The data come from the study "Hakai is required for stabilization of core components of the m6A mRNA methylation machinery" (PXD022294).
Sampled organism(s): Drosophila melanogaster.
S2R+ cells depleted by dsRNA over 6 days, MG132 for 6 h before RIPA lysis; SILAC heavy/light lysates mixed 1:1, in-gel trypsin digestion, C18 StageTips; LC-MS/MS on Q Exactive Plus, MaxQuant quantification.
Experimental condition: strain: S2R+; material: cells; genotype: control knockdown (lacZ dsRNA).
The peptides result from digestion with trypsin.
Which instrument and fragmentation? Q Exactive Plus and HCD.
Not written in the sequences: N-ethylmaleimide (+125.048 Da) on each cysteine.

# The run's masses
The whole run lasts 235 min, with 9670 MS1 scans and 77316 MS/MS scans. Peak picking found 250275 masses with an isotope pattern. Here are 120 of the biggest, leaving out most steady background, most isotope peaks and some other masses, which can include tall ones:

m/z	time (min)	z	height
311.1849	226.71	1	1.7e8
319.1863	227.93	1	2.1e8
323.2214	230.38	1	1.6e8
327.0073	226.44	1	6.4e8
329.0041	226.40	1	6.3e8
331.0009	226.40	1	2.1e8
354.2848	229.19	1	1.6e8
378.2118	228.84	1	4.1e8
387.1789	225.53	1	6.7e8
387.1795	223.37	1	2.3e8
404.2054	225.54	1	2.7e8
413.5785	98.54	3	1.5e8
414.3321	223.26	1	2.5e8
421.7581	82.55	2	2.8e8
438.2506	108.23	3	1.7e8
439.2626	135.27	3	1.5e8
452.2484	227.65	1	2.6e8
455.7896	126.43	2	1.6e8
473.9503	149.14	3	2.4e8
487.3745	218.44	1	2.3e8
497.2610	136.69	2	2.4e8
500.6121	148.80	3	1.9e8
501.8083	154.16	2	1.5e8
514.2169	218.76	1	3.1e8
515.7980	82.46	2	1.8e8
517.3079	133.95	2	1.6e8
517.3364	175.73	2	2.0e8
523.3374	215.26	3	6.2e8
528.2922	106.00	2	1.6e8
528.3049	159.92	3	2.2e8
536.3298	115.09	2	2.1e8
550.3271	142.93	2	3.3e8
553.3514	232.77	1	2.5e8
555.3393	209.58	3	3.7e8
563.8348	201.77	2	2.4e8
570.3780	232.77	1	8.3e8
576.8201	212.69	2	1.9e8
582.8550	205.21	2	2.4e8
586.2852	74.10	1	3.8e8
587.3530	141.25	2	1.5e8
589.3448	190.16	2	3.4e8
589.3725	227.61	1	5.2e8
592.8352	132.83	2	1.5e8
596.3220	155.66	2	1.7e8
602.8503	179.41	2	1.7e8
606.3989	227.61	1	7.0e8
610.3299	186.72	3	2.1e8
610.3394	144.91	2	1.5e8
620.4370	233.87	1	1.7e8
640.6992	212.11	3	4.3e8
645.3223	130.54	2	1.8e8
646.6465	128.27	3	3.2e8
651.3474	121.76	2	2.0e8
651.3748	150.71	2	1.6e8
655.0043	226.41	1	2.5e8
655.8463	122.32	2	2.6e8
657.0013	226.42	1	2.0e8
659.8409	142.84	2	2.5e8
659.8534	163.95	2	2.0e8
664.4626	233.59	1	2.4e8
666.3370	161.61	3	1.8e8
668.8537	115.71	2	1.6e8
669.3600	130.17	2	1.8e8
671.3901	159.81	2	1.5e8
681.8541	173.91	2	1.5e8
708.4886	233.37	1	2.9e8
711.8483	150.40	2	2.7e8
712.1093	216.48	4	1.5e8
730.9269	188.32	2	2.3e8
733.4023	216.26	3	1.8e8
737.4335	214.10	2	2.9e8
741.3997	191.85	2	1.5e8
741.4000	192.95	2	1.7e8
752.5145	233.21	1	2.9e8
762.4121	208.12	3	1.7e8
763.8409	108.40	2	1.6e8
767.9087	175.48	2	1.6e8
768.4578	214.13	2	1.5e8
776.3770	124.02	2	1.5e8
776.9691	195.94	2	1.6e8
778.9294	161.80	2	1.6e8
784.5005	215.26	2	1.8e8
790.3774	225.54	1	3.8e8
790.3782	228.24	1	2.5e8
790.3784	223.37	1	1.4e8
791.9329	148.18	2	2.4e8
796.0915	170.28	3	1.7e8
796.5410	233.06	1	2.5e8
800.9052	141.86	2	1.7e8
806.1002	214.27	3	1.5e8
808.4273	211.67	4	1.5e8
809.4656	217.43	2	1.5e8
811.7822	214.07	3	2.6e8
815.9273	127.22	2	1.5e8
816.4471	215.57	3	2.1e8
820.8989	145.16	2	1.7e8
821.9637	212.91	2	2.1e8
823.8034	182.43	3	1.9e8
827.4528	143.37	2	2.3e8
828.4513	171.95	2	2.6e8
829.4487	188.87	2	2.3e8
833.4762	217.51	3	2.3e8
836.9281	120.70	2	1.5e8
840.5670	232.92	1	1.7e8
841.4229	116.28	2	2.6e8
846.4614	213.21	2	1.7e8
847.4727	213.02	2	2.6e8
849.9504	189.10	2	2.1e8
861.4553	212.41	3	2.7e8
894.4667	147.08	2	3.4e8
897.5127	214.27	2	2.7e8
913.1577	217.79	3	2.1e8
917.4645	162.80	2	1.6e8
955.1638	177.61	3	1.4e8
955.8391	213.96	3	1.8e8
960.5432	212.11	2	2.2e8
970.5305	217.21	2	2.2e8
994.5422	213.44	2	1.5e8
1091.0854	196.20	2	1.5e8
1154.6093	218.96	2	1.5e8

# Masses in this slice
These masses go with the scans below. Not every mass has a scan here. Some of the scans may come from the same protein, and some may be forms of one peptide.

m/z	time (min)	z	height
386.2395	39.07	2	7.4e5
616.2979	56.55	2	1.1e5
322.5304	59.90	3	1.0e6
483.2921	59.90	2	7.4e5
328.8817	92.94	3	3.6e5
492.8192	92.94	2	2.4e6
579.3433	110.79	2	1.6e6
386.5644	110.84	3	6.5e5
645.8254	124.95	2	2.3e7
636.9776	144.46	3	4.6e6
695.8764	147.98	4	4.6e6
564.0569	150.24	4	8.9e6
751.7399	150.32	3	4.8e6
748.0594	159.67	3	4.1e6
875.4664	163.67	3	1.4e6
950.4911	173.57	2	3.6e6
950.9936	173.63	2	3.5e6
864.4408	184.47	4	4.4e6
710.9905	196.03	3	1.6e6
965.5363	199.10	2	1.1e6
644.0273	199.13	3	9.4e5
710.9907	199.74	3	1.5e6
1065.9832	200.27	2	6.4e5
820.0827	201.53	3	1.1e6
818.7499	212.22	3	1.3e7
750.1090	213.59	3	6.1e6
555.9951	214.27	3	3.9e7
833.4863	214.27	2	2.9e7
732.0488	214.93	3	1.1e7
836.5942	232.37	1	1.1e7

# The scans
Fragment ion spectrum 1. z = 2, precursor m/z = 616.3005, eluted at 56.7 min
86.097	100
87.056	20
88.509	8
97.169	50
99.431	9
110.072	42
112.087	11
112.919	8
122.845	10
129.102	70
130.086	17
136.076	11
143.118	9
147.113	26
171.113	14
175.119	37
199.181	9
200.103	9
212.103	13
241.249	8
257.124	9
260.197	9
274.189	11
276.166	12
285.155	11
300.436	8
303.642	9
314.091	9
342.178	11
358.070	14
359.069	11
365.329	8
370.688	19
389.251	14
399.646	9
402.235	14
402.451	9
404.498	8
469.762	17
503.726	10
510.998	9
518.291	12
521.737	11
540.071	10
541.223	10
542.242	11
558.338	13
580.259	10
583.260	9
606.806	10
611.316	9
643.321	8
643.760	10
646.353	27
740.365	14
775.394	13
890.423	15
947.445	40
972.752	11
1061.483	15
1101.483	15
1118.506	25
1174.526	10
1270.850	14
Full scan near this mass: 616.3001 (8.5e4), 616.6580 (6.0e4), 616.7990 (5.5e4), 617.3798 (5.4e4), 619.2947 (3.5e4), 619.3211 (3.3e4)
Top hit: LGNGDEQELTR
Assignment confidence: 99%
Not ruled out: none
From: MIP04818p (CG14786-RA, C3KGM3)
Identified fragments: immonium L/I = 86.097 | immonium N = 87.056 | immonium R-17 = 112.087 | a2 = 143.118 | b2 = 171.113 | y1 = 175.119 | y2 = 276.166 | b3 = 285.155 | b4 = 342.178 | y3 = 389.251 | y4 = 518.291 | y5 = 646.353 | y6 = 775.394 | y7 = 890.423 | y8 = 947.445 | y9 = 1061.483 | y10-17 = 1101.483 | y10 = 1118.506

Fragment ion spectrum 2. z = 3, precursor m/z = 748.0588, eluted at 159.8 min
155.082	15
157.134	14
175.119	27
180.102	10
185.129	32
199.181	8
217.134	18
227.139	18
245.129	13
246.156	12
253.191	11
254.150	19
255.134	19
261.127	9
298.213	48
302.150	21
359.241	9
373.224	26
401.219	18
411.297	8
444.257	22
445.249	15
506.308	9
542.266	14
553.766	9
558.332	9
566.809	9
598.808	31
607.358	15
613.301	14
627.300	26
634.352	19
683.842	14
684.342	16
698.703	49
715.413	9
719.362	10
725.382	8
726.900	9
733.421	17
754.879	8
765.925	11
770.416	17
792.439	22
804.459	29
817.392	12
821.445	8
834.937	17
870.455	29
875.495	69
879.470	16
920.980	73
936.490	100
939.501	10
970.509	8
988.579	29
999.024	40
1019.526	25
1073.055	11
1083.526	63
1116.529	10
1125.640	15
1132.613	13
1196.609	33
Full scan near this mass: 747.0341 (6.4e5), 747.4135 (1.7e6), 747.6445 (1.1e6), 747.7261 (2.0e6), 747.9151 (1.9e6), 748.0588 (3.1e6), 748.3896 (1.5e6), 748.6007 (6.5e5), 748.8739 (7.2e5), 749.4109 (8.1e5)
Top hit: FPGVTAESAQQHLAAVTATVSR with an M+1 precursor
Assignment confidence: 99%
Not ruled out: none
From: MIP04818p (CG14786-RA, C3KGM3)
Identified fragments: int PG = 155.082 | int LA-28 = 157.134 | y1 = 175.119 | int LA = 185.129 | a2 = 217.134 | b2 = 245.129 | int PGV = 254.150 | b3 = 302.150 | a4 = 373.224 | b4 = 401.219 | y4-18 = 444.257 | b12^2+ = 627.300 | y6 = 634.352 | b13^2+ = 683.842 | b7-18 = 684.342 | y21^3+ = 698.703 | y7-18 = 715.413 | b14^2+ = 719.362 | y14^2+ = 726.900 | y7 = 733.421 | b15^2+ = 754.879 | y15^2+ = 770.416 | y8 = 804.459 | y16^2+ = 834.937 | y17^2+ = 870.455 | y9 = 875.495 | y18^2+ = 920.980 | y19^2+ = 970.509 | y10 = 988.579 | y20^2+ = 999.024 | b11 = 1116.529 | y11 = 1125.640

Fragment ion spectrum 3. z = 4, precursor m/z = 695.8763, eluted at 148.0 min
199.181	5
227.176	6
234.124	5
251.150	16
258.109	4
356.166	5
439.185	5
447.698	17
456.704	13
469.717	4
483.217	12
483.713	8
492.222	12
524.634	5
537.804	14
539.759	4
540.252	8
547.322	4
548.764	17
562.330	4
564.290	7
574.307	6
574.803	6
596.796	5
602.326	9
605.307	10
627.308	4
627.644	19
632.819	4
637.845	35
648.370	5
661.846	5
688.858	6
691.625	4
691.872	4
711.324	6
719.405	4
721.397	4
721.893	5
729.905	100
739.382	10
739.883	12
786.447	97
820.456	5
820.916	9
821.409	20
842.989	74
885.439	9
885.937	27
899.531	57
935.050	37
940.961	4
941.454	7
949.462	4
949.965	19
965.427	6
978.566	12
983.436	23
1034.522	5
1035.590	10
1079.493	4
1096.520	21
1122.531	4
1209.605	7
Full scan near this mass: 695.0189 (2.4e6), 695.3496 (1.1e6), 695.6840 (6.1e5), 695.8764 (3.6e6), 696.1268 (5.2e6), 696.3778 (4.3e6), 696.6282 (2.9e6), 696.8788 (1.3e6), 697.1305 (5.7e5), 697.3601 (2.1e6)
Top hit: IHGAANM[Oxidation]NSALLLALAESGKETQLRR
Assignment confidence: 90%
Not ruled out: none
From: MIP04818p (CG14786-RA, C3KGM3)
Identified fragments: int LL-28 = 199.181 | int LL = 227.176 | b2 = 251.150 | b7^2+ = 356.166 | b9-18^2+ = 447.698 | b9^2+ = 456.704 | b10-18^2+ = 483.217 | b10-17^2+ = 483.713 | b10^2+ = 492.222 | y14^3+ = 524.634 | y9^2+ = 537.804 | b11-18^2+ = 539.759 | b11-17^2+ = 540.252 | b11^2+ = 548.764 | y15^3+ = 562.330 | b6 = 564.290 | b12-17^2+ = 596.796 | y10^2+ = 602.326 | b12^2+ = 605.307 | y11^2+ = 637.845 | b13^2+ = 661.846 | b14-17^2+ = 688.858 | precursor-17^4+ = 691.625 | precursor-17^4+ 13C = 691.872 | b7 = 711.324 | y13-17^2+ = 721.397 | y13-17^2+ 13C = 721.893 | y13^2+ = 729.905 | y14^2+ = 786.447 | y15^2+ = 842.989 | y16^2+ = 899.531 | y17^2+ = 935.050 | b10-18 = 965.427 | y18^2+ = 978.566 | b10 = 983.436 | y19^2+ = 1035.590 | b11-17 = 1079.493 | b11 = 1096.520 | b12 = 1209.605

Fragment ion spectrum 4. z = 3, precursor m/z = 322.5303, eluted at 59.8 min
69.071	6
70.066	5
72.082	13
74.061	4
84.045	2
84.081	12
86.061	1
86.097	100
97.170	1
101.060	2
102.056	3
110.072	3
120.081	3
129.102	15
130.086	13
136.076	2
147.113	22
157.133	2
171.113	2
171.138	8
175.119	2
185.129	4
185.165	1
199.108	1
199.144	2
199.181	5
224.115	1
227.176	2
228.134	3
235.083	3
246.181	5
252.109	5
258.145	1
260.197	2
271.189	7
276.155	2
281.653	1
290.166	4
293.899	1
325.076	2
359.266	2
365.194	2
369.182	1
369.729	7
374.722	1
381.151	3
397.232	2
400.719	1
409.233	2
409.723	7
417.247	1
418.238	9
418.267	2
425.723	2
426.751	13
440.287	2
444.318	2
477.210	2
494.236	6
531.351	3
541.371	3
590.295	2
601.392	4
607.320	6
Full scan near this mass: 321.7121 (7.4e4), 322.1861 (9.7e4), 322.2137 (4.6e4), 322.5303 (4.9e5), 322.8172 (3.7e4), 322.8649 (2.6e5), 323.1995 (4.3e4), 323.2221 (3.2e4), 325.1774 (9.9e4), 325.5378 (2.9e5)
Top hit: INHELLVK
Assignment confidence: 99%
Not ruled out: none
From: MIP04818p (CG14786-RA, C3KGM3)
Identified fragments: immonium V = 72.082 | y1^2+ = 74.061 | immonium E-18 = 84.045 | immonium K-17 = 84.081 | immonium L/I = 86.097 | immonium E = 102.056 | immonium H = 110.072 | y1-18 = 129.102 | y1-17 = 130.086 | y1 = 147.113 | int LL-28 = 199.181 | int NH-28 = 224.115 | int LL = 227.176 | b2 = 228.134 | y2 = 246.181 | int NH = 252.109 | y3 = 359.266 | b3 = 365.194 | y6^2+ = 369.729 | int NHE = 381.151 | y7-17^2+ = 418.238 | y7^2+ = 426.751 | b4-17 = 477.210 | b4 = 494.236 | b5-17 = 590.295 | y5 = 601.392 | b5 = 607.320

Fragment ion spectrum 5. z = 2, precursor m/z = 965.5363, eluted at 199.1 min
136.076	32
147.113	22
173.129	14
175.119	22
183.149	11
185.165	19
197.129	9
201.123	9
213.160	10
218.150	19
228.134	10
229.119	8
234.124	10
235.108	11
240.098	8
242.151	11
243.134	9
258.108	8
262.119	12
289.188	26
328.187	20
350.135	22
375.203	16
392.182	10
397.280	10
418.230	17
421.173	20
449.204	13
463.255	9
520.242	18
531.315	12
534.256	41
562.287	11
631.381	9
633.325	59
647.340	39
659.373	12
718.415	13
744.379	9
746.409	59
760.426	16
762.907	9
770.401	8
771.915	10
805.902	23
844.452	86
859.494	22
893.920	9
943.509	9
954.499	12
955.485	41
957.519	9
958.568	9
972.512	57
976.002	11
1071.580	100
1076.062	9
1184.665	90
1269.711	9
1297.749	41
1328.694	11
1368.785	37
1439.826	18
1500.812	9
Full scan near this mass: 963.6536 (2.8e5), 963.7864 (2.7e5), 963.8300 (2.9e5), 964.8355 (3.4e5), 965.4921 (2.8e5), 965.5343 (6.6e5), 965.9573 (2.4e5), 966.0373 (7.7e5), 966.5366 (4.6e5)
Top hit: VIDYAALLVQGQQLEAAK
Assignment confidence: 99%
Not ruled out: none
From: MIP04818p (CG14786-RA, C3KGM3)
Identified fragments: immonium Y = 136.076 | y1 = 147.113 | a2 = 185.165 | y2-17 = 201.123 | b2 = 213.160 | y2 = 218.150 | int VQ = 228.134 | int ID = 229.119 | int YA = 235.108 | int QL = 242.151 | int LE = 243.134 | y3 = 289.188 | b3 = 328.187 | int DYA = 350.135 | int IDY = 392.182 | int ALLV = 397.280 | y4 = 418.230 | int DYAA = 421.173 | y5 = 531.315 | b5 = 562.287 | b6 = 633.325 | y6 = 659.373 | a7 = 718.415 | b7 = 746.409 | y7-17 = 770.401 | y8 = 844.452 | b8 = 859.494 | y9-18 = 954.499 | y9-17 = 955.485 | b9 = 958.568 | y9 = 972.512 | y10 = 1071.580 | y11 = 1184.665 | y12 = 1297.749 | y13 = 1368.785 | y14 = 1439.826

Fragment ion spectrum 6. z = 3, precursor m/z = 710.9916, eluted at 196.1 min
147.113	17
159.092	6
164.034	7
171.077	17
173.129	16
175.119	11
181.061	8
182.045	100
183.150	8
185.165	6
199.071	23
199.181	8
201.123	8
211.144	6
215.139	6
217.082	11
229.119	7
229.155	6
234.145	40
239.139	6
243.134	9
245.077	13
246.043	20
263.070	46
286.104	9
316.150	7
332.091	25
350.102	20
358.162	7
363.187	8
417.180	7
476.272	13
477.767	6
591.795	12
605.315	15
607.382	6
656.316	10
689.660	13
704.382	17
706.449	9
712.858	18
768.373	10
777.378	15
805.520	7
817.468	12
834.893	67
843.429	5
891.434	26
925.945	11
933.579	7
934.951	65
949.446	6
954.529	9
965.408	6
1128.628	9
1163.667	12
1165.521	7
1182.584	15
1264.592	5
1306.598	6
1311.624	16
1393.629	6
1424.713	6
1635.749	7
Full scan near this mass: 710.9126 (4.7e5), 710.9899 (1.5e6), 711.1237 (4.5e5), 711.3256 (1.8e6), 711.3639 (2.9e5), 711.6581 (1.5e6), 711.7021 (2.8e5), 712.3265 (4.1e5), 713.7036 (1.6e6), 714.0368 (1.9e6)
Top hit: DM[Oxidation]SIDELECHLVELESK
Assignment confidence: 99%
Not ruled out: none
From: MIP04818p (CG14786-RA, C3KGM3)
Identified fragments: y1 = 147.113 | int SI-28 = 173.129 | b2-64 = 199.071 | int SI = 201.123 | int EL-28 = 215.139 | int ES = 217.082 | int ID = 229.119 | y2 = 234.145 | int EL = 243.134 | int DE = 245.077 | b2 = 263.070 | b3-64 = 286.104 | int SID = 316.150 | b3-18 = 332.091 | b3 = 350.102 | int IDE = 358.162 | y3 = 363.187 | y4 = 476.272 | y8^2+ = 477.767 | y9^2+ = 591.795 | y5 = 605.315 | y10^2+ = 656.316 | precursor-64^3+ = 689.660 | y6 = 704.382 | y11^2+ = 712.858 | y12-18^2+ = 768.373 | y12^2+ = 777.378 | y7 = 817.468 | y13^2+ = 834.893 | y14^2+ = 891.434 | y15-18^2+ = 925.945 | y15^2+ = 934.951 | y8 = 954.529 | y9 = 1182.584 | y10 = 1311.624 | y11 = 1424.713

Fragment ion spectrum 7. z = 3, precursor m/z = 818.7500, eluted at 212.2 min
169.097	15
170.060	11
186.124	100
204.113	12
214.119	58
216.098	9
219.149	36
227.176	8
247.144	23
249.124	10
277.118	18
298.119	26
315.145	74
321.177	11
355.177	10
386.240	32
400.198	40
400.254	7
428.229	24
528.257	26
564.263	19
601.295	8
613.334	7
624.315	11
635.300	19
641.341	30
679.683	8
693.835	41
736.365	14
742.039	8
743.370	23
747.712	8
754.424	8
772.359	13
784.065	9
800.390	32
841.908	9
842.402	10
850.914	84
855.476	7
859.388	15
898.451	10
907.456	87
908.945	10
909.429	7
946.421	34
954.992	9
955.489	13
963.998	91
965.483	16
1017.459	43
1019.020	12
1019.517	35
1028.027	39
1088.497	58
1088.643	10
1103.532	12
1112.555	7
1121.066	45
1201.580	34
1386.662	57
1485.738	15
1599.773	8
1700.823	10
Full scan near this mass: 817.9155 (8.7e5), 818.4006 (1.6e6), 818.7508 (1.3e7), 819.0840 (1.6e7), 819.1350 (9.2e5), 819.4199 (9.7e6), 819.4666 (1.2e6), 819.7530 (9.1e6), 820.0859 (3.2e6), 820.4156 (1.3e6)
Top hit: NVWQLLTNVGQLAASSHAGGESSK
Assignment confidence: 99%
Not ruled out: none
From: MIP04818p (CG14786-RA, C3KGM3)
Identified fragments: a2 = 186.124 | b2 = 214.119 | int TN = 216.098 | int LL = 227.176 | int WQ = 315.145 | y3 = 321.177 | b3 = 400.198 | int WQL = 428.229 | b4 = 528.257 | y6 = 564.263 | y13^2+ = 601.295 | b5-17 = 624.315 | y7 = 635.300 | b5 = 641.341 | y15^2+ = 693.835 | y16^2+ = 743.370 | y22^3+ = 747.712 | b6 = 754.424 | y8 = 772.359 | y17^2+ = 800.390 | y18-18^2+ = 841.908 | y18-17^2+ = 842.402 | y18^2+ = 850.914 | b7 = 855.476 | y9 = 859.388 | y19-18^2+ = 898.451 | y19^2+ = 907.456 | y10 = 946.421 | y20-18^2+ = 954.992 | y20-17^2+ = 955.489 | y20^2+ = 963.998 | y11 = 1017.459 | y21-18^2+ = 1019.020 | y21-17^2+ = 1019.517 | y21^2+ = 1028.027 | y12 = 1088.497 | y22-17^2+ = 1112.555 | y22^2+ = 1121.066 | y13 = 1201.580 | y15 = 1386.662 | y16 = 1485.738 | y17 = 1599.773 | y18 = 1700.823

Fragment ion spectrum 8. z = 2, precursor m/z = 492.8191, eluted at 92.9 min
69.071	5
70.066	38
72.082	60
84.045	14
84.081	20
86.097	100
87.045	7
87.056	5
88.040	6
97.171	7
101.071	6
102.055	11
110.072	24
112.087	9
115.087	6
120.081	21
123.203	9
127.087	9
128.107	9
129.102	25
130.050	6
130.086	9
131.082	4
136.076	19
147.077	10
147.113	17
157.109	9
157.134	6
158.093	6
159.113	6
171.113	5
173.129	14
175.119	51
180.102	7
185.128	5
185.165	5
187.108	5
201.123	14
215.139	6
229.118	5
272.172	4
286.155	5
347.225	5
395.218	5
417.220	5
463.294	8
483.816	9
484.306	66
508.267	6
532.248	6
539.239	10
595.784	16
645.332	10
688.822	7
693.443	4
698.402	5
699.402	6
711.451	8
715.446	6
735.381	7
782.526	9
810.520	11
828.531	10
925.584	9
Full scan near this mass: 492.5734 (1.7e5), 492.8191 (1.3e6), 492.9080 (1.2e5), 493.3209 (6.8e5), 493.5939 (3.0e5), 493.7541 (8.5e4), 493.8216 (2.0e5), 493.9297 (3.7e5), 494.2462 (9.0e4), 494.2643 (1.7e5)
Top hit: RLLQLSVR
Assignment confidence: 98%
Not ruled out: none
From: MIP04818p (CG14786-RA, C3KGM3)
Identified fragments: immonium V = 72.082 | immonium Q-17 = 84.045 | immonium L/I = 86.097 | immonium Q = 101.071 | immonium R-17 = 112.087 | y1-18 = 157.109 | y1-17 = 158.093 | int SV-28 = 159.113 | int LS-28 = 173.129 | y1 = 175.119 | int SV = 187.108 | int LS = 201.123 | b6-18^2+ = 347.225 | precursor-18^2+ = 483.816 | precursor-17^2+ = 484.306 | b6-18 = 693.443 | b6 = 711.451 | y6 = 715.446 | a7 = 782.526 | b7 = 810.520 | y7 = 828.531

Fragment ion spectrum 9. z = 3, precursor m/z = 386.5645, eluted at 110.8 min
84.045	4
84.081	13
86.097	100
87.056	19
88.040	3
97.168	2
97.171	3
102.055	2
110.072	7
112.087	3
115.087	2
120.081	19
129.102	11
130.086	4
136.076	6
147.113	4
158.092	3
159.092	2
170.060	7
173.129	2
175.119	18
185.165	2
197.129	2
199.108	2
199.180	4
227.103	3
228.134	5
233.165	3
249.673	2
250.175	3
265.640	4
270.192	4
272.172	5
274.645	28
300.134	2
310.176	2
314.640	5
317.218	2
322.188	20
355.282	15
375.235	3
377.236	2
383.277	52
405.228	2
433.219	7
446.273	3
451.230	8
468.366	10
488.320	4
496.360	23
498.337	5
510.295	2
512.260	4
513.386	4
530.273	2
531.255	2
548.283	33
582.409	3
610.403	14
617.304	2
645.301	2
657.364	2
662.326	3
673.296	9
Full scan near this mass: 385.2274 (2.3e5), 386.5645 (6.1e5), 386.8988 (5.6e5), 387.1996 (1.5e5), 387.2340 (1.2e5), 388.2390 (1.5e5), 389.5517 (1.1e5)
Top hit: RLIINPEFR
Assignment confidence: 99%
Not ruled out: none
From: MIP04818p (CG14786-RA, C3KGM3)
Identified fragments: immonium E-18 = 84.045 | immonium L/I = 86.097 | immonium N = 87.056 | immonium E = 102.055 | immonium R-17 = 112.087 | immonium F = 120.081 | y1-17 = 158.092 | y1 = 175.119 | int PE-28 = 199.108 | int PE = 227.103 | int IN = 228.134 | y4-18^2+ = 265.640 | b2 = 270.192 | y4^2+ = 274.645 | y2 = 322.188 | a3 = 355.282 | b3 = 383.277 | y3-18 = 433.219 | y3 = 451.230 | a4 = 468.366 | b4 = 496.360 | y4-18 = 530.273 | y4-17 = 531.255 | y4 = 548.283 | a5 = 582.409 | b5 = 610.403 | y5-17 = 645.301 | y5 = 662.326

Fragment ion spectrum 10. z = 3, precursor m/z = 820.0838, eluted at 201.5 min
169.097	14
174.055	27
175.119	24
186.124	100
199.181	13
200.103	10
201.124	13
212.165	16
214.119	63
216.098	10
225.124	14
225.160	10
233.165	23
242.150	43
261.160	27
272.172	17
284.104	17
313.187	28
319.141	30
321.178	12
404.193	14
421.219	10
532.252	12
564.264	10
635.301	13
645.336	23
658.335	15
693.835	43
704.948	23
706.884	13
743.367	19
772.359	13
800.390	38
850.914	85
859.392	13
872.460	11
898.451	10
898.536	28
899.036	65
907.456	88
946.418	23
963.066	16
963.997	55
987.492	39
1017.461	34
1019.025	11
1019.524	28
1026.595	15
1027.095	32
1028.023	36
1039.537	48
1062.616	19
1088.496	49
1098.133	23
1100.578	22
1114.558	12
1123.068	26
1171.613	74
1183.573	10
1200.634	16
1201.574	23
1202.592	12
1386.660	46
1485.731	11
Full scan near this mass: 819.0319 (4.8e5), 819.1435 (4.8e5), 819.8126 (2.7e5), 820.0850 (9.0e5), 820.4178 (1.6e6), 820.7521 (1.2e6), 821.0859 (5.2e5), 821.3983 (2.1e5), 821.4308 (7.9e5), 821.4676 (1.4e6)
Against scan 7, this peptide measures about 4.00 Da heavier. Shared peaks include that scan's y15^2+, y16, y16^2+, y17^2+, y18^2+, y19^2+, y20^2+ and y21^2+. Shifted by that mass, divided by the ion's charge: that scan's b3 to 404.193, b4 to 532.252, b5 to 645.336, y22^2+ to 1123.068.
Top hit: NVW[Trp->Kynurenin]QLLTNVGQLAASSHAGGESSK
Assignment confidence: 90%
Not ruled out: none
From: MIP04818p (CG14786-RA, C3KGM3)
Identified fragments: a2 = 186.124 | b2 = 214.119 | int TN = 216.098 | int QL = 242.150 | int QLA = 313.187 | int W[Trp->Kynurenin]Q = 319.141 | y3 = 321.178 | b3 = 404.193 | b4 = 532.252 | y6 = 564.264 | y7 = 635.301 | b5 = 645.336 | y15^2+ = 693.835 | y16^2+ = 743.367 | y8 = 772.359 | y17^2+ = 800.390 | y18^2+ = 850.914 | y9 = 859.392 | y19-18^2+ = 898.451 | y19^2+ = 907.456 | y10 = 946.418 | y20^2+ = 963.997 | y11 = 1017.461 | y21-18^2+ = 1019.025 | y21-17^2+ = 1019.524 | y21^2+ = 1028.023 | y12 = 1088.496 | y22-17^2+ = 1114.558 | y22^2+ = 1123.068 | y13-18 = 1183.573 | y13 = 1201.574 | y15 = 1386.660 | y16 = 1485.731

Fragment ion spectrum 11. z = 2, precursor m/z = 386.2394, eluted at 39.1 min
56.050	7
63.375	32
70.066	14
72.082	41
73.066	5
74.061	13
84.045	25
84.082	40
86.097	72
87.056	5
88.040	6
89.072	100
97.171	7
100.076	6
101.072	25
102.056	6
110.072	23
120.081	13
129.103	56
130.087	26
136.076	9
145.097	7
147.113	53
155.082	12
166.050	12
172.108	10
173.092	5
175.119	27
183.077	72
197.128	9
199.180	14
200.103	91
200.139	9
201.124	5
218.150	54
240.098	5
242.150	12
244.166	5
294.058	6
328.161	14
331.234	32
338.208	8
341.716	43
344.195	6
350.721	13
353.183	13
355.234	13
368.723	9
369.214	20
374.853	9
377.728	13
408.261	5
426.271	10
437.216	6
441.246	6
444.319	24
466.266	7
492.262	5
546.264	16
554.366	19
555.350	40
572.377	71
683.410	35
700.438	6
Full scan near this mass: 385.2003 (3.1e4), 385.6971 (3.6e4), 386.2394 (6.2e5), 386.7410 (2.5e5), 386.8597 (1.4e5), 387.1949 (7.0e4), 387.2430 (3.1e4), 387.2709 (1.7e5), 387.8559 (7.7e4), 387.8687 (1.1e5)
Top hit: AQQLLAK
Assignment confidence: 98%
Not ruled out: none
From: MIP04818p (CG14786-RA, C3KGM3)
Identified fragments: immonium Q-17 = 84.045 | immonium K-17 = 84.082 | immonium L/I = 86.097 | immonium Q = 101.072 | y1-18 = 129.103 | y1-17 = 130.087 | y1 = 147.113 | a2 = 172.108 | b2-17 = 183.077 | b2 = 200.103 | y2-18 = 200.139 | y2-17 = 201.124 | y2 = 218.150 | int QL = 242.150 | b3 = 328.161 | y3 = 331.234 | y6^2+ = 350.721 | int QLL = 355.234 | precursor-17^2+ = 377.728 | int QLLA = 426.271 | b4 = 441.246 | y4 = 444.319 | y5-17 = 555.350 | y5 = 572.377 | y6-17 = 683.410 | y6 = 700.438

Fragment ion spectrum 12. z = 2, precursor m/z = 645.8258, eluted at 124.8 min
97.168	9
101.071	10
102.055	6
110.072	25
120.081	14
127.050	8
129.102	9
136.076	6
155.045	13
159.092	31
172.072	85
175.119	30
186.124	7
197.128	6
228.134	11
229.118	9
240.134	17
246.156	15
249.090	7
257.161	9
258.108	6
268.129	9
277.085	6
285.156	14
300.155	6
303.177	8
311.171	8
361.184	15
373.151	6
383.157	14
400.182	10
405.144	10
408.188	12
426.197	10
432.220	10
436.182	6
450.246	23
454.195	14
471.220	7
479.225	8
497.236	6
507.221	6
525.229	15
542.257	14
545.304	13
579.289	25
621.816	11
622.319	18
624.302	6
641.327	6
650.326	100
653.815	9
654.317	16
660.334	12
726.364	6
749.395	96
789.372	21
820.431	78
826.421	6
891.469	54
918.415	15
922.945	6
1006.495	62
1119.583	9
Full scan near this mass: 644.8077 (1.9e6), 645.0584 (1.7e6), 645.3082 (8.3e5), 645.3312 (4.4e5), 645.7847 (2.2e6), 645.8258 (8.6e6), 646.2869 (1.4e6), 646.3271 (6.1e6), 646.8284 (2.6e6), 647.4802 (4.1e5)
Top hit: GNLDAAVAEFQR
Assignment confidence: 99%
Not ruled out: none
From: MIP04818p (CG14786-RA, C3KGM3)
Identified fragments: immonium Q = 101.071 | immonium E = 102.055 | immonium F = 120.081 | b2-17 = 155.045 | b2 = 172.072 | y1 = 175.119 | int NL = 228.134 | int LD = 229.118 | a3 = 257.161 | int DAA = 258.108 | b3-17 = 268.129 | b3 = 285.156 | int LDA = 300.155 | y2 = 303.177 | b4-17 = 383.157 | b4 = 400.182 | y3 = 450.246 | b5-17 = 454.195 | b5 = 471.220 | b6-17 = 525.229 | b6 = 542.257 | y4 = 579.289 | b7-17 = 624.302 | b7 = 641.327 | y5 = 650.326 | y6 = 749.395 | y7 = 820.431 | y8 = 891.469 | y9 = 1006.495 | y10 = 1119.583
Probably mixed in: ADWEEDLADAR, 2+, precursor 645.78. Ions: y2 = 246.156 | y3 = 361.184 | b3 = 373.151 | y4 = 432.220 | y5 = 545.304 | y6 = 660.334 | y7 = 789.372 | y8 = 918.415

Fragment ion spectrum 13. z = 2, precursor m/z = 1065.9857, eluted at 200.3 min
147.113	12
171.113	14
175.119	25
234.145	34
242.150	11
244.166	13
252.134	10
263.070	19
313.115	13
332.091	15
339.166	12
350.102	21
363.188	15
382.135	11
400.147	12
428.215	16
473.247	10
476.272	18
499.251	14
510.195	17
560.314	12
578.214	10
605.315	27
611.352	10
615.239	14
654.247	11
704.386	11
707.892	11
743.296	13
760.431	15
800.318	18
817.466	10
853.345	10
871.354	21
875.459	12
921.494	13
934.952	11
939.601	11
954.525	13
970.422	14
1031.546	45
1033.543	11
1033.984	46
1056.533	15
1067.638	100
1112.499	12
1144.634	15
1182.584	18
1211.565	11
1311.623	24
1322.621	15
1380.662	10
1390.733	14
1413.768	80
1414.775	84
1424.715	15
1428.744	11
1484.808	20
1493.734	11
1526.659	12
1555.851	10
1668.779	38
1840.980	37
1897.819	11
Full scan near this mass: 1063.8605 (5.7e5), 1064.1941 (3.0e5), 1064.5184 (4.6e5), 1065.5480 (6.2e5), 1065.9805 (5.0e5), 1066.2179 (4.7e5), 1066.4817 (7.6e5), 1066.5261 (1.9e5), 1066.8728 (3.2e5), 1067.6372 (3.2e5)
Same neutral mass as scan 6, at another charge, but 4 min later. The peaks in common include that scan's y5, y6, y7, y8, y9, y10, y11 and y15^2+.
Top hit: DM[Oxidation]SIDELECHLVELESK
Assignment confidence: 99%
Not ruled out: none
From: MIP04818p (CG14786-RA, C3KGM3)
Identified fragments: y1 = 147.113 | y2 = 234.145 | b2 = 263.070 | b3-18 = 332.091 | b3 = 350.102 | y3 = 363.188 | y4 = 476.272 | b5 = 578.214 | y5 = 605.315 | y6 = 704.386 | y7 = 817.466 | y15^2+ = 934.952 | y8 = 954.525 | precursor-64^2+ = 1033.984 | y9 = 1182.584 | y10 = 1311.623 | y11 = 1424.715 | b12 = 1526.659 | y13 = 1668.779 | b15 = 1897.819

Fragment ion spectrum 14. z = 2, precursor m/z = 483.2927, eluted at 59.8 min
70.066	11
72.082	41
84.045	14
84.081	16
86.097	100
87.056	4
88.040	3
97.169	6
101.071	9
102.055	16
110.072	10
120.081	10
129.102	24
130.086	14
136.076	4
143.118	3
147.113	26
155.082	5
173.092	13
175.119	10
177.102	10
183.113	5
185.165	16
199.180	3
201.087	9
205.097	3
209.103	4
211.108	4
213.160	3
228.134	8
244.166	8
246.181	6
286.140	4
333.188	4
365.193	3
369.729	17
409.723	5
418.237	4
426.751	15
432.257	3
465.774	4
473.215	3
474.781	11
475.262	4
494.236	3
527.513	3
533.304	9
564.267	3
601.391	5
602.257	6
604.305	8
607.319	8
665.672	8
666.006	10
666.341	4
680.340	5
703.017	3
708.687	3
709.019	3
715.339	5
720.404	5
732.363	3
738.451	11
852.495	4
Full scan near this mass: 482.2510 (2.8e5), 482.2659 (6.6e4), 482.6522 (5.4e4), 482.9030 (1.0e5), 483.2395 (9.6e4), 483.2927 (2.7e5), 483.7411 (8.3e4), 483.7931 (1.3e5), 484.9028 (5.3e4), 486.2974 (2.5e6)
The same neutral mass as scan 4, in a different charge state and at about the same time. Recurring here: scan 4's b3, b4, b5, y1, y2, y5, y6^2+ and y7^2+.
Top hit: INHELLVK
Assignment confidence: 99%
Not ruled out: none
From: MIP04818p (CG14786-RA, C3KGM3)
Identified fragments: immonium V = 72.082 | immonium E-18 = 84.045 | immonium K-17 = 84.081 | immonium L/I = 86.097 | immonium N = 87.056 | immonium E = 102.055 | immonium H = 110.072 | y1-18 = 129.102 | y1-17 = 130.086 | y1 = 147.113 | int LV-28 = 185.165 | b2-17 = 211.108 | int LV = 213.160 | b2 = 228.134 | y2 = 246.181 | b3 = 365.193 | y6^2+ = 369.729 | y7-17^2+ = 418.237 | y7^2+ = 426.751 | precursor-17^2+ = 474.781 | b4 = 494.236 | y5 = 601.391 | b5 = 607.319 | b6 = 720.404 | y6 = 738.451 | y7 = 852.495

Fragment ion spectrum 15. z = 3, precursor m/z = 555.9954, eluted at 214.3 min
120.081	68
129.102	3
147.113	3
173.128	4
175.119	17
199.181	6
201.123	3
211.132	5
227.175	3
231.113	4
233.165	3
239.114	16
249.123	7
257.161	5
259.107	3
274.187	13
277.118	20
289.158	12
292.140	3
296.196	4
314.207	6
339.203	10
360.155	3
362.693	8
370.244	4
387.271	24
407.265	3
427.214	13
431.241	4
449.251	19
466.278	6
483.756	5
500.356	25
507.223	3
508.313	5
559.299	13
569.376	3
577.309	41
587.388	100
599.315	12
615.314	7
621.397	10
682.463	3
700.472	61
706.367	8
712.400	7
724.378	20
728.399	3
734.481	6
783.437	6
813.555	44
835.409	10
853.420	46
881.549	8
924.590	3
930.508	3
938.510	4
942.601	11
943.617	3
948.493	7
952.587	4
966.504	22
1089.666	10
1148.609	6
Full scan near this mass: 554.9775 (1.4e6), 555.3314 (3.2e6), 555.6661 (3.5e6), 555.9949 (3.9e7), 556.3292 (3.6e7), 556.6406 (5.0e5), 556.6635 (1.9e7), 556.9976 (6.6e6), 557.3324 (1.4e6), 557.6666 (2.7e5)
Top hit: HTPLQFELLSLLVR
Assignment confidence: 99%
Not ruled out: none
From: MIP04818p (CG14786-RA, C3KGM3)
Identified fragments: immonium F = 120.081 | int LS-28 = 173.128 | y1 = 175.119 | int LL-28 = 199.181 | int LS = 201.123 | int LL = 227.175 | b2 = 239.114 | int FE-28 = 249.123 | y2-17 = 257.161 | int FE-18 = 259.107 | y2 = 274.187 | int FE = 277.118 | b5^2+ = 289.158 | int LLS-18 = 296.196 | int LLS = 314.207 | int PLQ = 339.203 | b6^2+ = 362.693 | y3-17 = 370.244 | y3 = 387.271 | b7^2+ = 427.214 | b4-18 = 431.241 | b4 = 449.251 | b8^2+ = 483.756 | y4 = 500.356 | b5-18 = 559.299 | y5-18 = 569.376 | b5 = 577.309 | y5 = 587.388 | int PLQFE = 615.314 | y6-18 = 682.463 | y6 = 700.472 | b6-18 = 706.367 | b6 = 724.378 | int PLQFEL = 728.399 | y7 = 813.555 | b7-18 = 835.409 | b7 = 853.420 | y8-18 = 924.590 | a8 = 938.510 | y8 = 942.601 | b8-18 = 948.493 | b8 = 966.504 | y9 = 1089.666 | b10-18 = 1148.609

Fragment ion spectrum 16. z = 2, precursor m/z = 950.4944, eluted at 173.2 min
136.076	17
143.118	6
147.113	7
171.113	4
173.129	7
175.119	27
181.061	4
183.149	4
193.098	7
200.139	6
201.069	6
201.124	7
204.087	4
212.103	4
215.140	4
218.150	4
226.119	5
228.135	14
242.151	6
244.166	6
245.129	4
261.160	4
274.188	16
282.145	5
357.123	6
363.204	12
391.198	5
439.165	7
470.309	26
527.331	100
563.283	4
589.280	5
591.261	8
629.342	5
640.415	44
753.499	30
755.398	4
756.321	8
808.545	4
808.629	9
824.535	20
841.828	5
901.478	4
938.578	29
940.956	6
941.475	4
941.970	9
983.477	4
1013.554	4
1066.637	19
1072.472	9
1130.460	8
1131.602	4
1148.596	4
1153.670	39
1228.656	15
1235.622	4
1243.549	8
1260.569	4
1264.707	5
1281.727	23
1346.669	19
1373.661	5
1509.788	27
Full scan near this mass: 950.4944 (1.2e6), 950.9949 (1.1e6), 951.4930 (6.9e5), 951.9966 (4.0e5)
Top hit: GLGYCQSQNALLGPVVR
Assignment confidence: 99%
Not ruled out: none
From: MIP04818p (CG14786-RA, C3KGM3)
Identified fragments: immonium Y = 136.076 | a2 = 143.118 | b2 = 171.113 | y1 = 175.119 | a3 = 200.139 | b3 = 228.135 | y2 = 274.188 | int CQ = 357.123 | a4 = 363.204 | b4 = 391.198 | y4 = 470.309 | y5 = 527.331 | y6 = 640.415 | y7 = 753.499 | y13^2+ = 755.398 | y8 = 824.535 | y9 = 938.578 | precursor-17^2+ = 941.970 | y10 = 1066.637 | b10-17 = 1130.460 | y11 = 1153.670 | b11-17 = 1243.549 | b11 = 1260.569 | y12-17 = 1264.707 | y12 = 1281.727 | b12 = 1373.661 | y13 = 1509.788

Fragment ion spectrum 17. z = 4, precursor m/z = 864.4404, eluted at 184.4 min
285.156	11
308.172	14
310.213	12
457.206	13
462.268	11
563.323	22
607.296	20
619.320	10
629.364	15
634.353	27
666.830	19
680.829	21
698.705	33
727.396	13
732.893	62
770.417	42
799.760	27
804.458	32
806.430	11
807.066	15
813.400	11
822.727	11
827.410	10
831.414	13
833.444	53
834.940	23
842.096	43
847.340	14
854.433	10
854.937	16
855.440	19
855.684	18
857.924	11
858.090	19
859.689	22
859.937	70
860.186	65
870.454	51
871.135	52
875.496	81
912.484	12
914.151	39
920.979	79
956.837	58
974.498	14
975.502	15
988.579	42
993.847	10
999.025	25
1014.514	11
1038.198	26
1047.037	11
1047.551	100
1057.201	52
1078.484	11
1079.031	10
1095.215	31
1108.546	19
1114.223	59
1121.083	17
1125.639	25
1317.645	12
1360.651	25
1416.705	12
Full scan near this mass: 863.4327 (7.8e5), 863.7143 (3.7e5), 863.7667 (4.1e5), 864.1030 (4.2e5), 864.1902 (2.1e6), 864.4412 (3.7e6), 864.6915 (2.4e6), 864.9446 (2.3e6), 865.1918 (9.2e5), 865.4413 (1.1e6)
Top hit: LGNGDEQELTRFPGVTAESAQQHLAAVTATVSR with an M+1 precursor
Assignment confidence: 99%
Not ruled out: none
From: MIP04818p (CG14786-RA, C3KGM3)
Identified fragments: b3 = 285.156 | b5 = 457.206 | y4 = 462.268 | y11^2+ = 563.323 | b11^2+ = 607.296 | y6 = 634.353 | b12^2+ = 680.829 | y21^3+ = 698.705 | y15^2+ = 770.417 | y23^3+ = 799.760 | y8 = 804.458 | b23^3+ = 822.727 | y24^3+ = 833.444 | y16^2+ = 834.940 | b16^2+ = 857.924 | precursor-18^4+ = 859.689 | precursor-17^4+ = 859.937 | precursor-17^4+ 13C = 860.186 | y17^2+ = 870.454 | y25^3+ = 871.135 | y9 = 875.496 | y26^3+ = 914.151 | y18^2+ = 920.979 | y27^3+ = 956.837 | y10 = 988.579 | y20^2+ = 999.025 | y29^3+ = 1038.198 | y21^2+ = 1047.551 | y30^3+ = 1057.201 | y31^3+ = 1095.215 | y32^3+ = 1114.223 | y22^2+ = 1121.083 | y11 = 1125.639 | b12 = 1360.651

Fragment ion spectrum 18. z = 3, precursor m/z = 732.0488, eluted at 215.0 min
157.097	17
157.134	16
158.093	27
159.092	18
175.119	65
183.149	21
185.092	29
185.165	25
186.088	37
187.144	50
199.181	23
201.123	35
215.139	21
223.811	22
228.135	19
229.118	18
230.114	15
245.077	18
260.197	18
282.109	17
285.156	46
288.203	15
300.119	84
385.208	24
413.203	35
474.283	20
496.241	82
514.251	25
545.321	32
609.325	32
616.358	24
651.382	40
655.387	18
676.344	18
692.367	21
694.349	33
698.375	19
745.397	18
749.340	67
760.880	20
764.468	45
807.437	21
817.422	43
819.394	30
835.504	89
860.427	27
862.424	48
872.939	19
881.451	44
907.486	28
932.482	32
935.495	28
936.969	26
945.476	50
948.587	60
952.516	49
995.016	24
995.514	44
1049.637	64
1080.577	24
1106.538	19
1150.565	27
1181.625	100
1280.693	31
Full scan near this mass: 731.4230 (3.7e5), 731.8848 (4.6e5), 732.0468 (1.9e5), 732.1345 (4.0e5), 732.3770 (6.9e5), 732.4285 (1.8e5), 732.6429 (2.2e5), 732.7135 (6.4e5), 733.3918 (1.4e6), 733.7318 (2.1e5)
Top hit: TIDEQKIYDLLLAQFCR
Assignment confidence: 70%
Not ruled out: none
From: MIP04818p (CG14786-RA, C3KGM3), if the peptide is right
Identified fragments: y1-17 = 158.093 | y1 = 175.119 | a2 = 187.144 | b2 = 215.139 | y5 = 749.340 | y6 = 862.424 | b9 = 1106.538

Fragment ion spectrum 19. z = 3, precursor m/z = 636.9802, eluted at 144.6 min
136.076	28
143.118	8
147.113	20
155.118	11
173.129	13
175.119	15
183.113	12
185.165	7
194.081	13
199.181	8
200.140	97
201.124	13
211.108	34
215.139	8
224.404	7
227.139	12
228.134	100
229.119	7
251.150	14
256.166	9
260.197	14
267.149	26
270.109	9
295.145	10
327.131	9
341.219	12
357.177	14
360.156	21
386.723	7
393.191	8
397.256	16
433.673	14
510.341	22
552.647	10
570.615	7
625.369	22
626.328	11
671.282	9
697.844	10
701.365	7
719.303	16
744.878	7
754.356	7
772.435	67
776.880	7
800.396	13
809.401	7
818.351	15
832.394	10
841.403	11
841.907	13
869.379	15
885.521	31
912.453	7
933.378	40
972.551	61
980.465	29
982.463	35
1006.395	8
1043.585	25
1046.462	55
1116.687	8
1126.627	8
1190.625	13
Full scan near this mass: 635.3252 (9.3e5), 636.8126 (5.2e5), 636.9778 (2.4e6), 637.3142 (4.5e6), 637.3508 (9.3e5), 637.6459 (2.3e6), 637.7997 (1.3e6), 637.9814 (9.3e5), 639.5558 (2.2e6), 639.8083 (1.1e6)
Top hit: VQESAGM[Oxidation]M[Oxidation]ASIFDLHIK
Assignment confidence: 99%
Not ruled out: none
From: MIP04818p (CG14786-RA, C3KGM3)
Identified fragments: y1 = 147.113 | int SI-28 = 173.129 | int SI-18 = 183.113 | a2 = 200.140 | int SI = 201.124 | b2-17 = 211.108 | b2 = 228.134 | int DL = 229.119 | int LH = 251.150 | y2 = 260.197 | b3 = 357.177 | y6^2+ = 386.723 | y3 = 397.256 | y4 = 510.341 | y5 = 625.369 | y12^2+ = 697.844 | b7 = 719.303 | y14-64^2+ = 744.878 | y6 = 772.435 | y14^2+ = 776.880 | y15-64^2+ = 809.401 | y15-18^2+ = 832.394 | y15^2+ = 841.403 | y15^2+ 13C = 841.907 | y7 = 885.521 | y8 = 972.551 | b10-18 = 1006.395 | y9 = 1043.585 | y10-64 = 1126.627 | y10 = 1190.625

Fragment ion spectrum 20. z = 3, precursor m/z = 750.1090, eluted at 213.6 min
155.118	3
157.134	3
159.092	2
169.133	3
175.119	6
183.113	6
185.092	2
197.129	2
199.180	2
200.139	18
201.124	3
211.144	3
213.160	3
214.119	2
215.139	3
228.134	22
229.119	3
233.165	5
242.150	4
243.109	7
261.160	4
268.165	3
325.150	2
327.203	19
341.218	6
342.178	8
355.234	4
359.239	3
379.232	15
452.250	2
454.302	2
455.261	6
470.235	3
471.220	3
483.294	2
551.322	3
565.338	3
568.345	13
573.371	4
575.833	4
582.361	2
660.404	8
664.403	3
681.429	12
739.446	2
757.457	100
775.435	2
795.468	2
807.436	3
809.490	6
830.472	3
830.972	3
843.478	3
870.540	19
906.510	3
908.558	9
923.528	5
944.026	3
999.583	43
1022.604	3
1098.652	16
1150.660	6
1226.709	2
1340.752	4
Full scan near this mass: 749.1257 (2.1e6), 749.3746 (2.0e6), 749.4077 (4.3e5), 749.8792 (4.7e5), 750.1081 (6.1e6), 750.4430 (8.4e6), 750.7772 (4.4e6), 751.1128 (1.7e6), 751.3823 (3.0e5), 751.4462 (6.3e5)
Top hit: NLVQLLQVNQVEIPSTIALR
Assignment confidence: 99%
Not ruled out: none
From: MIP04818p (CG14786-RA, C3KGM3)
Identified fragments: y1 = 175.119 | int PS = 185.092 | int TI-18 = 197.129 | a2 = 200.139 | int VE-28 = 201.124 | int IP = 211.144 | int LV = 213.160 | int VN = 214.119 | int TI = 215.139 | b2 = 228.134 | int VE = 229.119 | int QL = 242.150 | int NQ = 243.109 | b3 = 327.203 | int LVQ = 341.218 | int QVN = 342.178 | int QLL = 355.234 | y3 = 359.239 | y7^2+ = 379.232 | int LVQL = 454.302 | b4 = 455.261 | int QVNQ = 470.235 | int NQVE = 471.220 | int QLLQ = 483.294 | b5-17 = 551.322 | b5 = 568.345 | y5 = 573.371 | y6 = 660.404 | b6-17 = 664.403 | b6 = 681.429 | y7-18 = 739.446 | y7 = 757.457 | y14-18^2+ = 775.435 | b7 = 809.490 | y8 = 870.540 | b8 = 908.558 | y9 = 999.583 | b9 = 1022.604 | y10 = 1098.652 | b10 = 1150.660 | y11 = 1226.709 | y12 = 1340.752

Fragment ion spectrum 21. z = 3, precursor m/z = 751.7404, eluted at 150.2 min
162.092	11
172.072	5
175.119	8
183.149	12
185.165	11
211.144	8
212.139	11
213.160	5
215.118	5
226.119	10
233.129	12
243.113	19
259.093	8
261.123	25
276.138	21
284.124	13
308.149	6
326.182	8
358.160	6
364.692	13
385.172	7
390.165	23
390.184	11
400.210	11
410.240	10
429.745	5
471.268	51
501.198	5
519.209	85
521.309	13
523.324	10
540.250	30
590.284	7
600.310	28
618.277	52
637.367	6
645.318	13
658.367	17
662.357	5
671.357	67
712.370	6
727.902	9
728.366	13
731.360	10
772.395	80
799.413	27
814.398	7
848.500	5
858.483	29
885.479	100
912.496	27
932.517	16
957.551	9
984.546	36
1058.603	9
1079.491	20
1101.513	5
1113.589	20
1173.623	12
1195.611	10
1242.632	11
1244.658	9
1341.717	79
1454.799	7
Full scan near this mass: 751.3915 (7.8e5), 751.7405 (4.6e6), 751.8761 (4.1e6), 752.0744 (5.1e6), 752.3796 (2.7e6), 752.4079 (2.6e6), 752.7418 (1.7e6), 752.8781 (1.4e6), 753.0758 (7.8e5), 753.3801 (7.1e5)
Top hit: M[Oxidation]KNPQLALPADTVSLHGGFIK
Assignment confidence: 99%
Not ruled out: none
From: MIP04818p (CG14786-RA, C3KGM3)
Identified fragments: b2-64 = 212.139 | b2 = 276.138 | int PAD = 284.124 | b5^2+ = 308.149 | b3-64 = 326.182 | b6^2+ = 364.692 | int PADT = 385.172 | b3 = 390.184 | b7^2+ = 400.210 | int PQLA = 410.240 | y8^2+ = 429.745 | y5 = 521.309 | int PQLAL = 523.324 | y6 = 658.367 | y13-18^2+ = 662.357 | y13^2+ = 671.357 | y14^2+ = 727.902 | b7 = 799.413 | b8-64 = 848.500 | y8 = 858.483 | b8 = 912.496 | y18^2+ = 932.517 | y9 = 957.551 | y10 = 1058.603 | y11 = 1173.623 | b11 = 1195.611 | y12 = 1244.658 | y13 = 1341.717 | y14 = 1454.799

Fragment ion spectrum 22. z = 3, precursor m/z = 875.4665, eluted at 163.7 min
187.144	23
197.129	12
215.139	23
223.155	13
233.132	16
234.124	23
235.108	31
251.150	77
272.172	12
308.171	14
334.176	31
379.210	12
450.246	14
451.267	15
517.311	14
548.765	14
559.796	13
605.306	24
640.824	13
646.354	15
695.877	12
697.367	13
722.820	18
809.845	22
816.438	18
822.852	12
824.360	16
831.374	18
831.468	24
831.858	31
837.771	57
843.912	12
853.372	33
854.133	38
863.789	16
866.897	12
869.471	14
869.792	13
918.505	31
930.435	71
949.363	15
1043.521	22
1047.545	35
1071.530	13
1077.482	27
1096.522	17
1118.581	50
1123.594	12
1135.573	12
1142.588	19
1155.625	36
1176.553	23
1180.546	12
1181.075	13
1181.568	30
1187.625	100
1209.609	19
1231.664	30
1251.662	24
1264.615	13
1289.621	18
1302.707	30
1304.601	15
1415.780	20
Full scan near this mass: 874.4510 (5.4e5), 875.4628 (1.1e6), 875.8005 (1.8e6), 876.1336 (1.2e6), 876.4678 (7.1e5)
Relative to scan 3, this peptide measures about 156.10 Da lighter. Recurring here: scan 3's b2, b11, b11^2+, b12 and b12^2+. Moved by the same mass, divided by the ion's charge: scan 3's y11^2+ to 559.796 (y10^2+ here).
Top hit: IHGAANM[Oxidation]NSALLLALAESGKETQLR
Assignment confidence: 99%
Not ruled out: none
From: MIP04818p (CG14786-RA, C3KGM3)
Identified fragments: a2 = 223.155 | b2 = 251.150 | b3 = 308.171 | b4 = 379.210 | b5 = 450.246 | y4 = 517.311 | b11^2+ = 548.765 | y10^2+ = 559.796 | b12^2+ = 605.306 | y5 = 646.354 | b14^2+ = 697.367 | y7 = 831.468 | y24^3+ = 837.771 | precursor-64^3+ = 854.133 | precursor-18^3+ = 869.471 | precursor-17^3+ = 869.792 | y8 = 918.505 | y9 = 1047.545 | b11 = 1096.522 | y10 = 1118.581 | y21^2+ = 1123.594 | y23-64^2+ = 1155.625 | y23^2+ = 1187.625 | b12 = 1209.609 | y11 = 1231.664 | y12 = 1302.707 | y13 = 1415.780

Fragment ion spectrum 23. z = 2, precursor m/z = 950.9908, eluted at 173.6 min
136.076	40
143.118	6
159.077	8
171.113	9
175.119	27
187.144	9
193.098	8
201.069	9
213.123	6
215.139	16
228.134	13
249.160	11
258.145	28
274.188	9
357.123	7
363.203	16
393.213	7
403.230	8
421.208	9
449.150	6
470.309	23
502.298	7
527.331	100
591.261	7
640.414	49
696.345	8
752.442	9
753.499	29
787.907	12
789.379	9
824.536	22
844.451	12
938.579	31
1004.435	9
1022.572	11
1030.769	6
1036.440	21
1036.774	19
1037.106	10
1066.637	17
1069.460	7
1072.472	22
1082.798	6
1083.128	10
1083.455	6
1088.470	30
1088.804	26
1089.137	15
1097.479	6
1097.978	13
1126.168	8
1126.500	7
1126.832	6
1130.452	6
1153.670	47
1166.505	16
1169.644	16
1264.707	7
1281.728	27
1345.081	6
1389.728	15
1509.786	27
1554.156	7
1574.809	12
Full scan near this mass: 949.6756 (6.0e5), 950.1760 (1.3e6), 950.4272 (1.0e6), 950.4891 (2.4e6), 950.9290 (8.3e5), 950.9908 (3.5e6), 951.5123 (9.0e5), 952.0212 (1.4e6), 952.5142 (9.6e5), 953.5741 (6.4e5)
Top hit: GLGYCQSQNALLGPVVR with an M+1 precursor
Assignment confidence: 99%
Not ruled out: none
From: MIP04818p (CG14786-RA, C3KGM3)
Identified fragments: immonium Y = 136.076 | a2 = 143.118 | b2 = 171.113 | y1 = 175.119 | b3 = 228.134 | y2 = 274.188 | int CQ = 357.123 | int GYC = 449.150 | y4 = 470.309 | y5 = 527.331 | y6 = 640.414 | y7 = 753.499 | y8 = 824.536 | y9 = 938.579 | y10 = 1066.637 | b10-17 = 1130.452 | y11 = 1153.670 | y12-17 = 1264.707 | y12 = 1281.728 | y13 = 1509.786

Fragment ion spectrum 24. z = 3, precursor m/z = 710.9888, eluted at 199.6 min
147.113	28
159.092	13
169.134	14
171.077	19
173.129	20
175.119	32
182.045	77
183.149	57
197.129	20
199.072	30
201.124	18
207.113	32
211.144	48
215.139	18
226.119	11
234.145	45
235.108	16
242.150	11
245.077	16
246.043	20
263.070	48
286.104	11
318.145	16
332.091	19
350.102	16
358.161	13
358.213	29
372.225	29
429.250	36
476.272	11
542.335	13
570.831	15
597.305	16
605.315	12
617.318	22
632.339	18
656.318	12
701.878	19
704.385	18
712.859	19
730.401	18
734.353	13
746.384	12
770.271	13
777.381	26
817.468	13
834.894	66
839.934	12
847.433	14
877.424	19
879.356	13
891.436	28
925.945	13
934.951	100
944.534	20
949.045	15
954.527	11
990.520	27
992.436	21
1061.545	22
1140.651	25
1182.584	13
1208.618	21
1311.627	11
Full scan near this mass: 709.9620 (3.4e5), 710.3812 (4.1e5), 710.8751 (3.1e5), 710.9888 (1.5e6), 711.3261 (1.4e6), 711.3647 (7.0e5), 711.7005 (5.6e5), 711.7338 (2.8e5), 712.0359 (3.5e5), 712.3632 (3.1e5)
The same precursor as scan 6, but 4 min later. Shared peaks include that scan's y9, y10, y10^2+, y11^2+, y12^2+, y13^2+, y14^2+ and y15^2+.
Top hit: DM[Oxidation]SIDELECHLVELESK
Assignment confidence: 99%
Not ruled out: none
From: MIP04818p (CG14786-RA, C3KGM3)
Identified fragments: y1 = 147.113 | b2-64 = 199.072 | y2 = 234.145 | b2 = 263.070 | b3-64 = 286.104 | b3-18 = 332.091 | b3 = 350.102 | int IDE = 358.161 | y4 = 476.272 | y5 = 605.315 | y10^2+ = 656.318 | y6 = 704.385 | y11^2+ = 712.859 | y12^2+ = 777.381 | y7 = 817.468 | y13^2+ = 834.894 | y14^2+ = 891.436 | y15-18^2+ = 925.945 | y15^2+ = 934.951 | y8 = 954.527 | y9 = 1182.584 | y10 = 1311.627

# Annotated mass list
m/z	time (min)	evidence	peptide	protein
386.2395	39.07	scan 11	AQQLLAK	MIP04818p (C3KGM3)
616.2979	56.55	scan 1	LGNGDEQELTR	MIP04818p (C3KGM3)
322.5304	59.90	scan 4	INHELLVK	MIP04818p (C3KGM3)
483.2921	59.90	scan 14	INHELLVK	MIP04818p (C3KGM3)
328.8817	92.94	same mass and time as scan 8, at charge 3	RLLQLSVR	MIP04818p (C3KGM3)
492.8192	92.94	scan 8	RLLQLSVR	MIP04818p (C3KGM3)
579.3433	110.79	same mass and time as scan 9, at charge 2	RLIINPEFR	MIP04818p (C3KGM3)
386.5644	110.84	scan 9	RLIINPEFR	MIP04818p (C3KGM3)
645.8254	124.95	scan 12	GNLDAAVAEFQR	MIP04818p (C3KGM3)
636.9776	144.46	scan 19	VQESAGM[Oxidation]M[Oxidation]ASIFDLHIK	MIP04818p (C3KGM3)
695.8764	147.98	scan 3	IHGAANM[Oxidation]NSALLLALAESGKETQLRR	MIP04818p (C3KGM3)
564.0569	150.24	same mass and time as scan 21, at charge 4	M[Oxidation]KNPQLALPADTVSLHGGFIK	MIP04818p (C3KGM3)
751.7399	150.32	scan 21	M[Oxidation]KNPQLALPADTVSLHGGFIK	MIP04818p (C3KGM3)
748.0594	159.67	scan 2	FPGVTAESAQQHLAAVTATVSR with an M+1 precursor	MIP04818p (C3KGM3)
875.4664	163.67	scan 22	IHGAANM[Oxidation]NSALLLALAESGKETQLR	MIP04818p (C3KGM3)
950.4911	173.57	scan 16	GLGYCQSQNALLGPVVR	MIP04818p (C3KGM3)
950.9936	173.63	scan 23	GLGYCQSQNALLGPVVR with an M+1 precursor	MIP04818p (C3KGM3)
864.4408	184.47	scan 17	LGNGDEQELTRFPGVTAESAQQHLAAVTATVSR with an M+1 precursor	MIP04818p (C3KGM3)
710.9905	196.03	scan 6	DM[Oxidation]SIDELECHLVELESK	MIP04818p (C3KGM3)
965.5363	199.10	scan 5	VIDYAALLVQGQQLEAAK	MIP04818p (C3KGM3)
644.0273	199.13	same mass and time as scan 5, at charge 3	VIDYAALLVQGQQLEAAK	MIP04818p (C3KGM3)
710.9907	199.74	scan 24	DM[Oxidation]SIDELECHLVELESK	MIP04818p (C3KGM3)
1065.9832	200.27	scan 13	DM[Oxidation]SIDELECHLVELESK	MIP04818p (C3KGM3)
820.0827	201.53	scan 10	NVW[Trp->Kynurenin]QLLTNVGQLAASSHAGGESSK	MIP04818p (C3KGM3)
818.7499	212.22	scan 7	NVWQLLTNVGQLAASSHAGGESSK	MIP04818p (C3KGM3)
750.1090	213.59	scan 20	NLVQLLQVNQVEIPSTIALR	MIP04818p (C3KGM3)
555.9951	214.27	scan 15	HTPLQFELLSLLVR	MIP04818p (C3KGM3)
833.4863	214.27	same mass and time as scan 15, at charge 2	HTPLQFELLSLLVR	MIP04818p (C3KGM3)
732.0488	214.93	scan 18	TIDEQKIYDLLLAQFCR (uncertain)	MIP04818p (C3KGM3), if the peptide is right
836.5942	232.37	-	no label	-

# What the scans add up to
- Scans 1, 2, 3, 4, 5, 6, 7, 8, 9, 10, 11, 12, 13, 14, 15, 16, 17, 19, 20, 21, 22, 23 and 24: 18 peptides of MIP04818p (CG14786-RA, C3KGM3). These scans cover residues 674-694, 698-714, 724-731, 738-744, 750-766, 794-811, 832-855, 869-885, 891-902, 909-997 and 1069-1088 of its 1092 residues. Scan 18 may belong here too.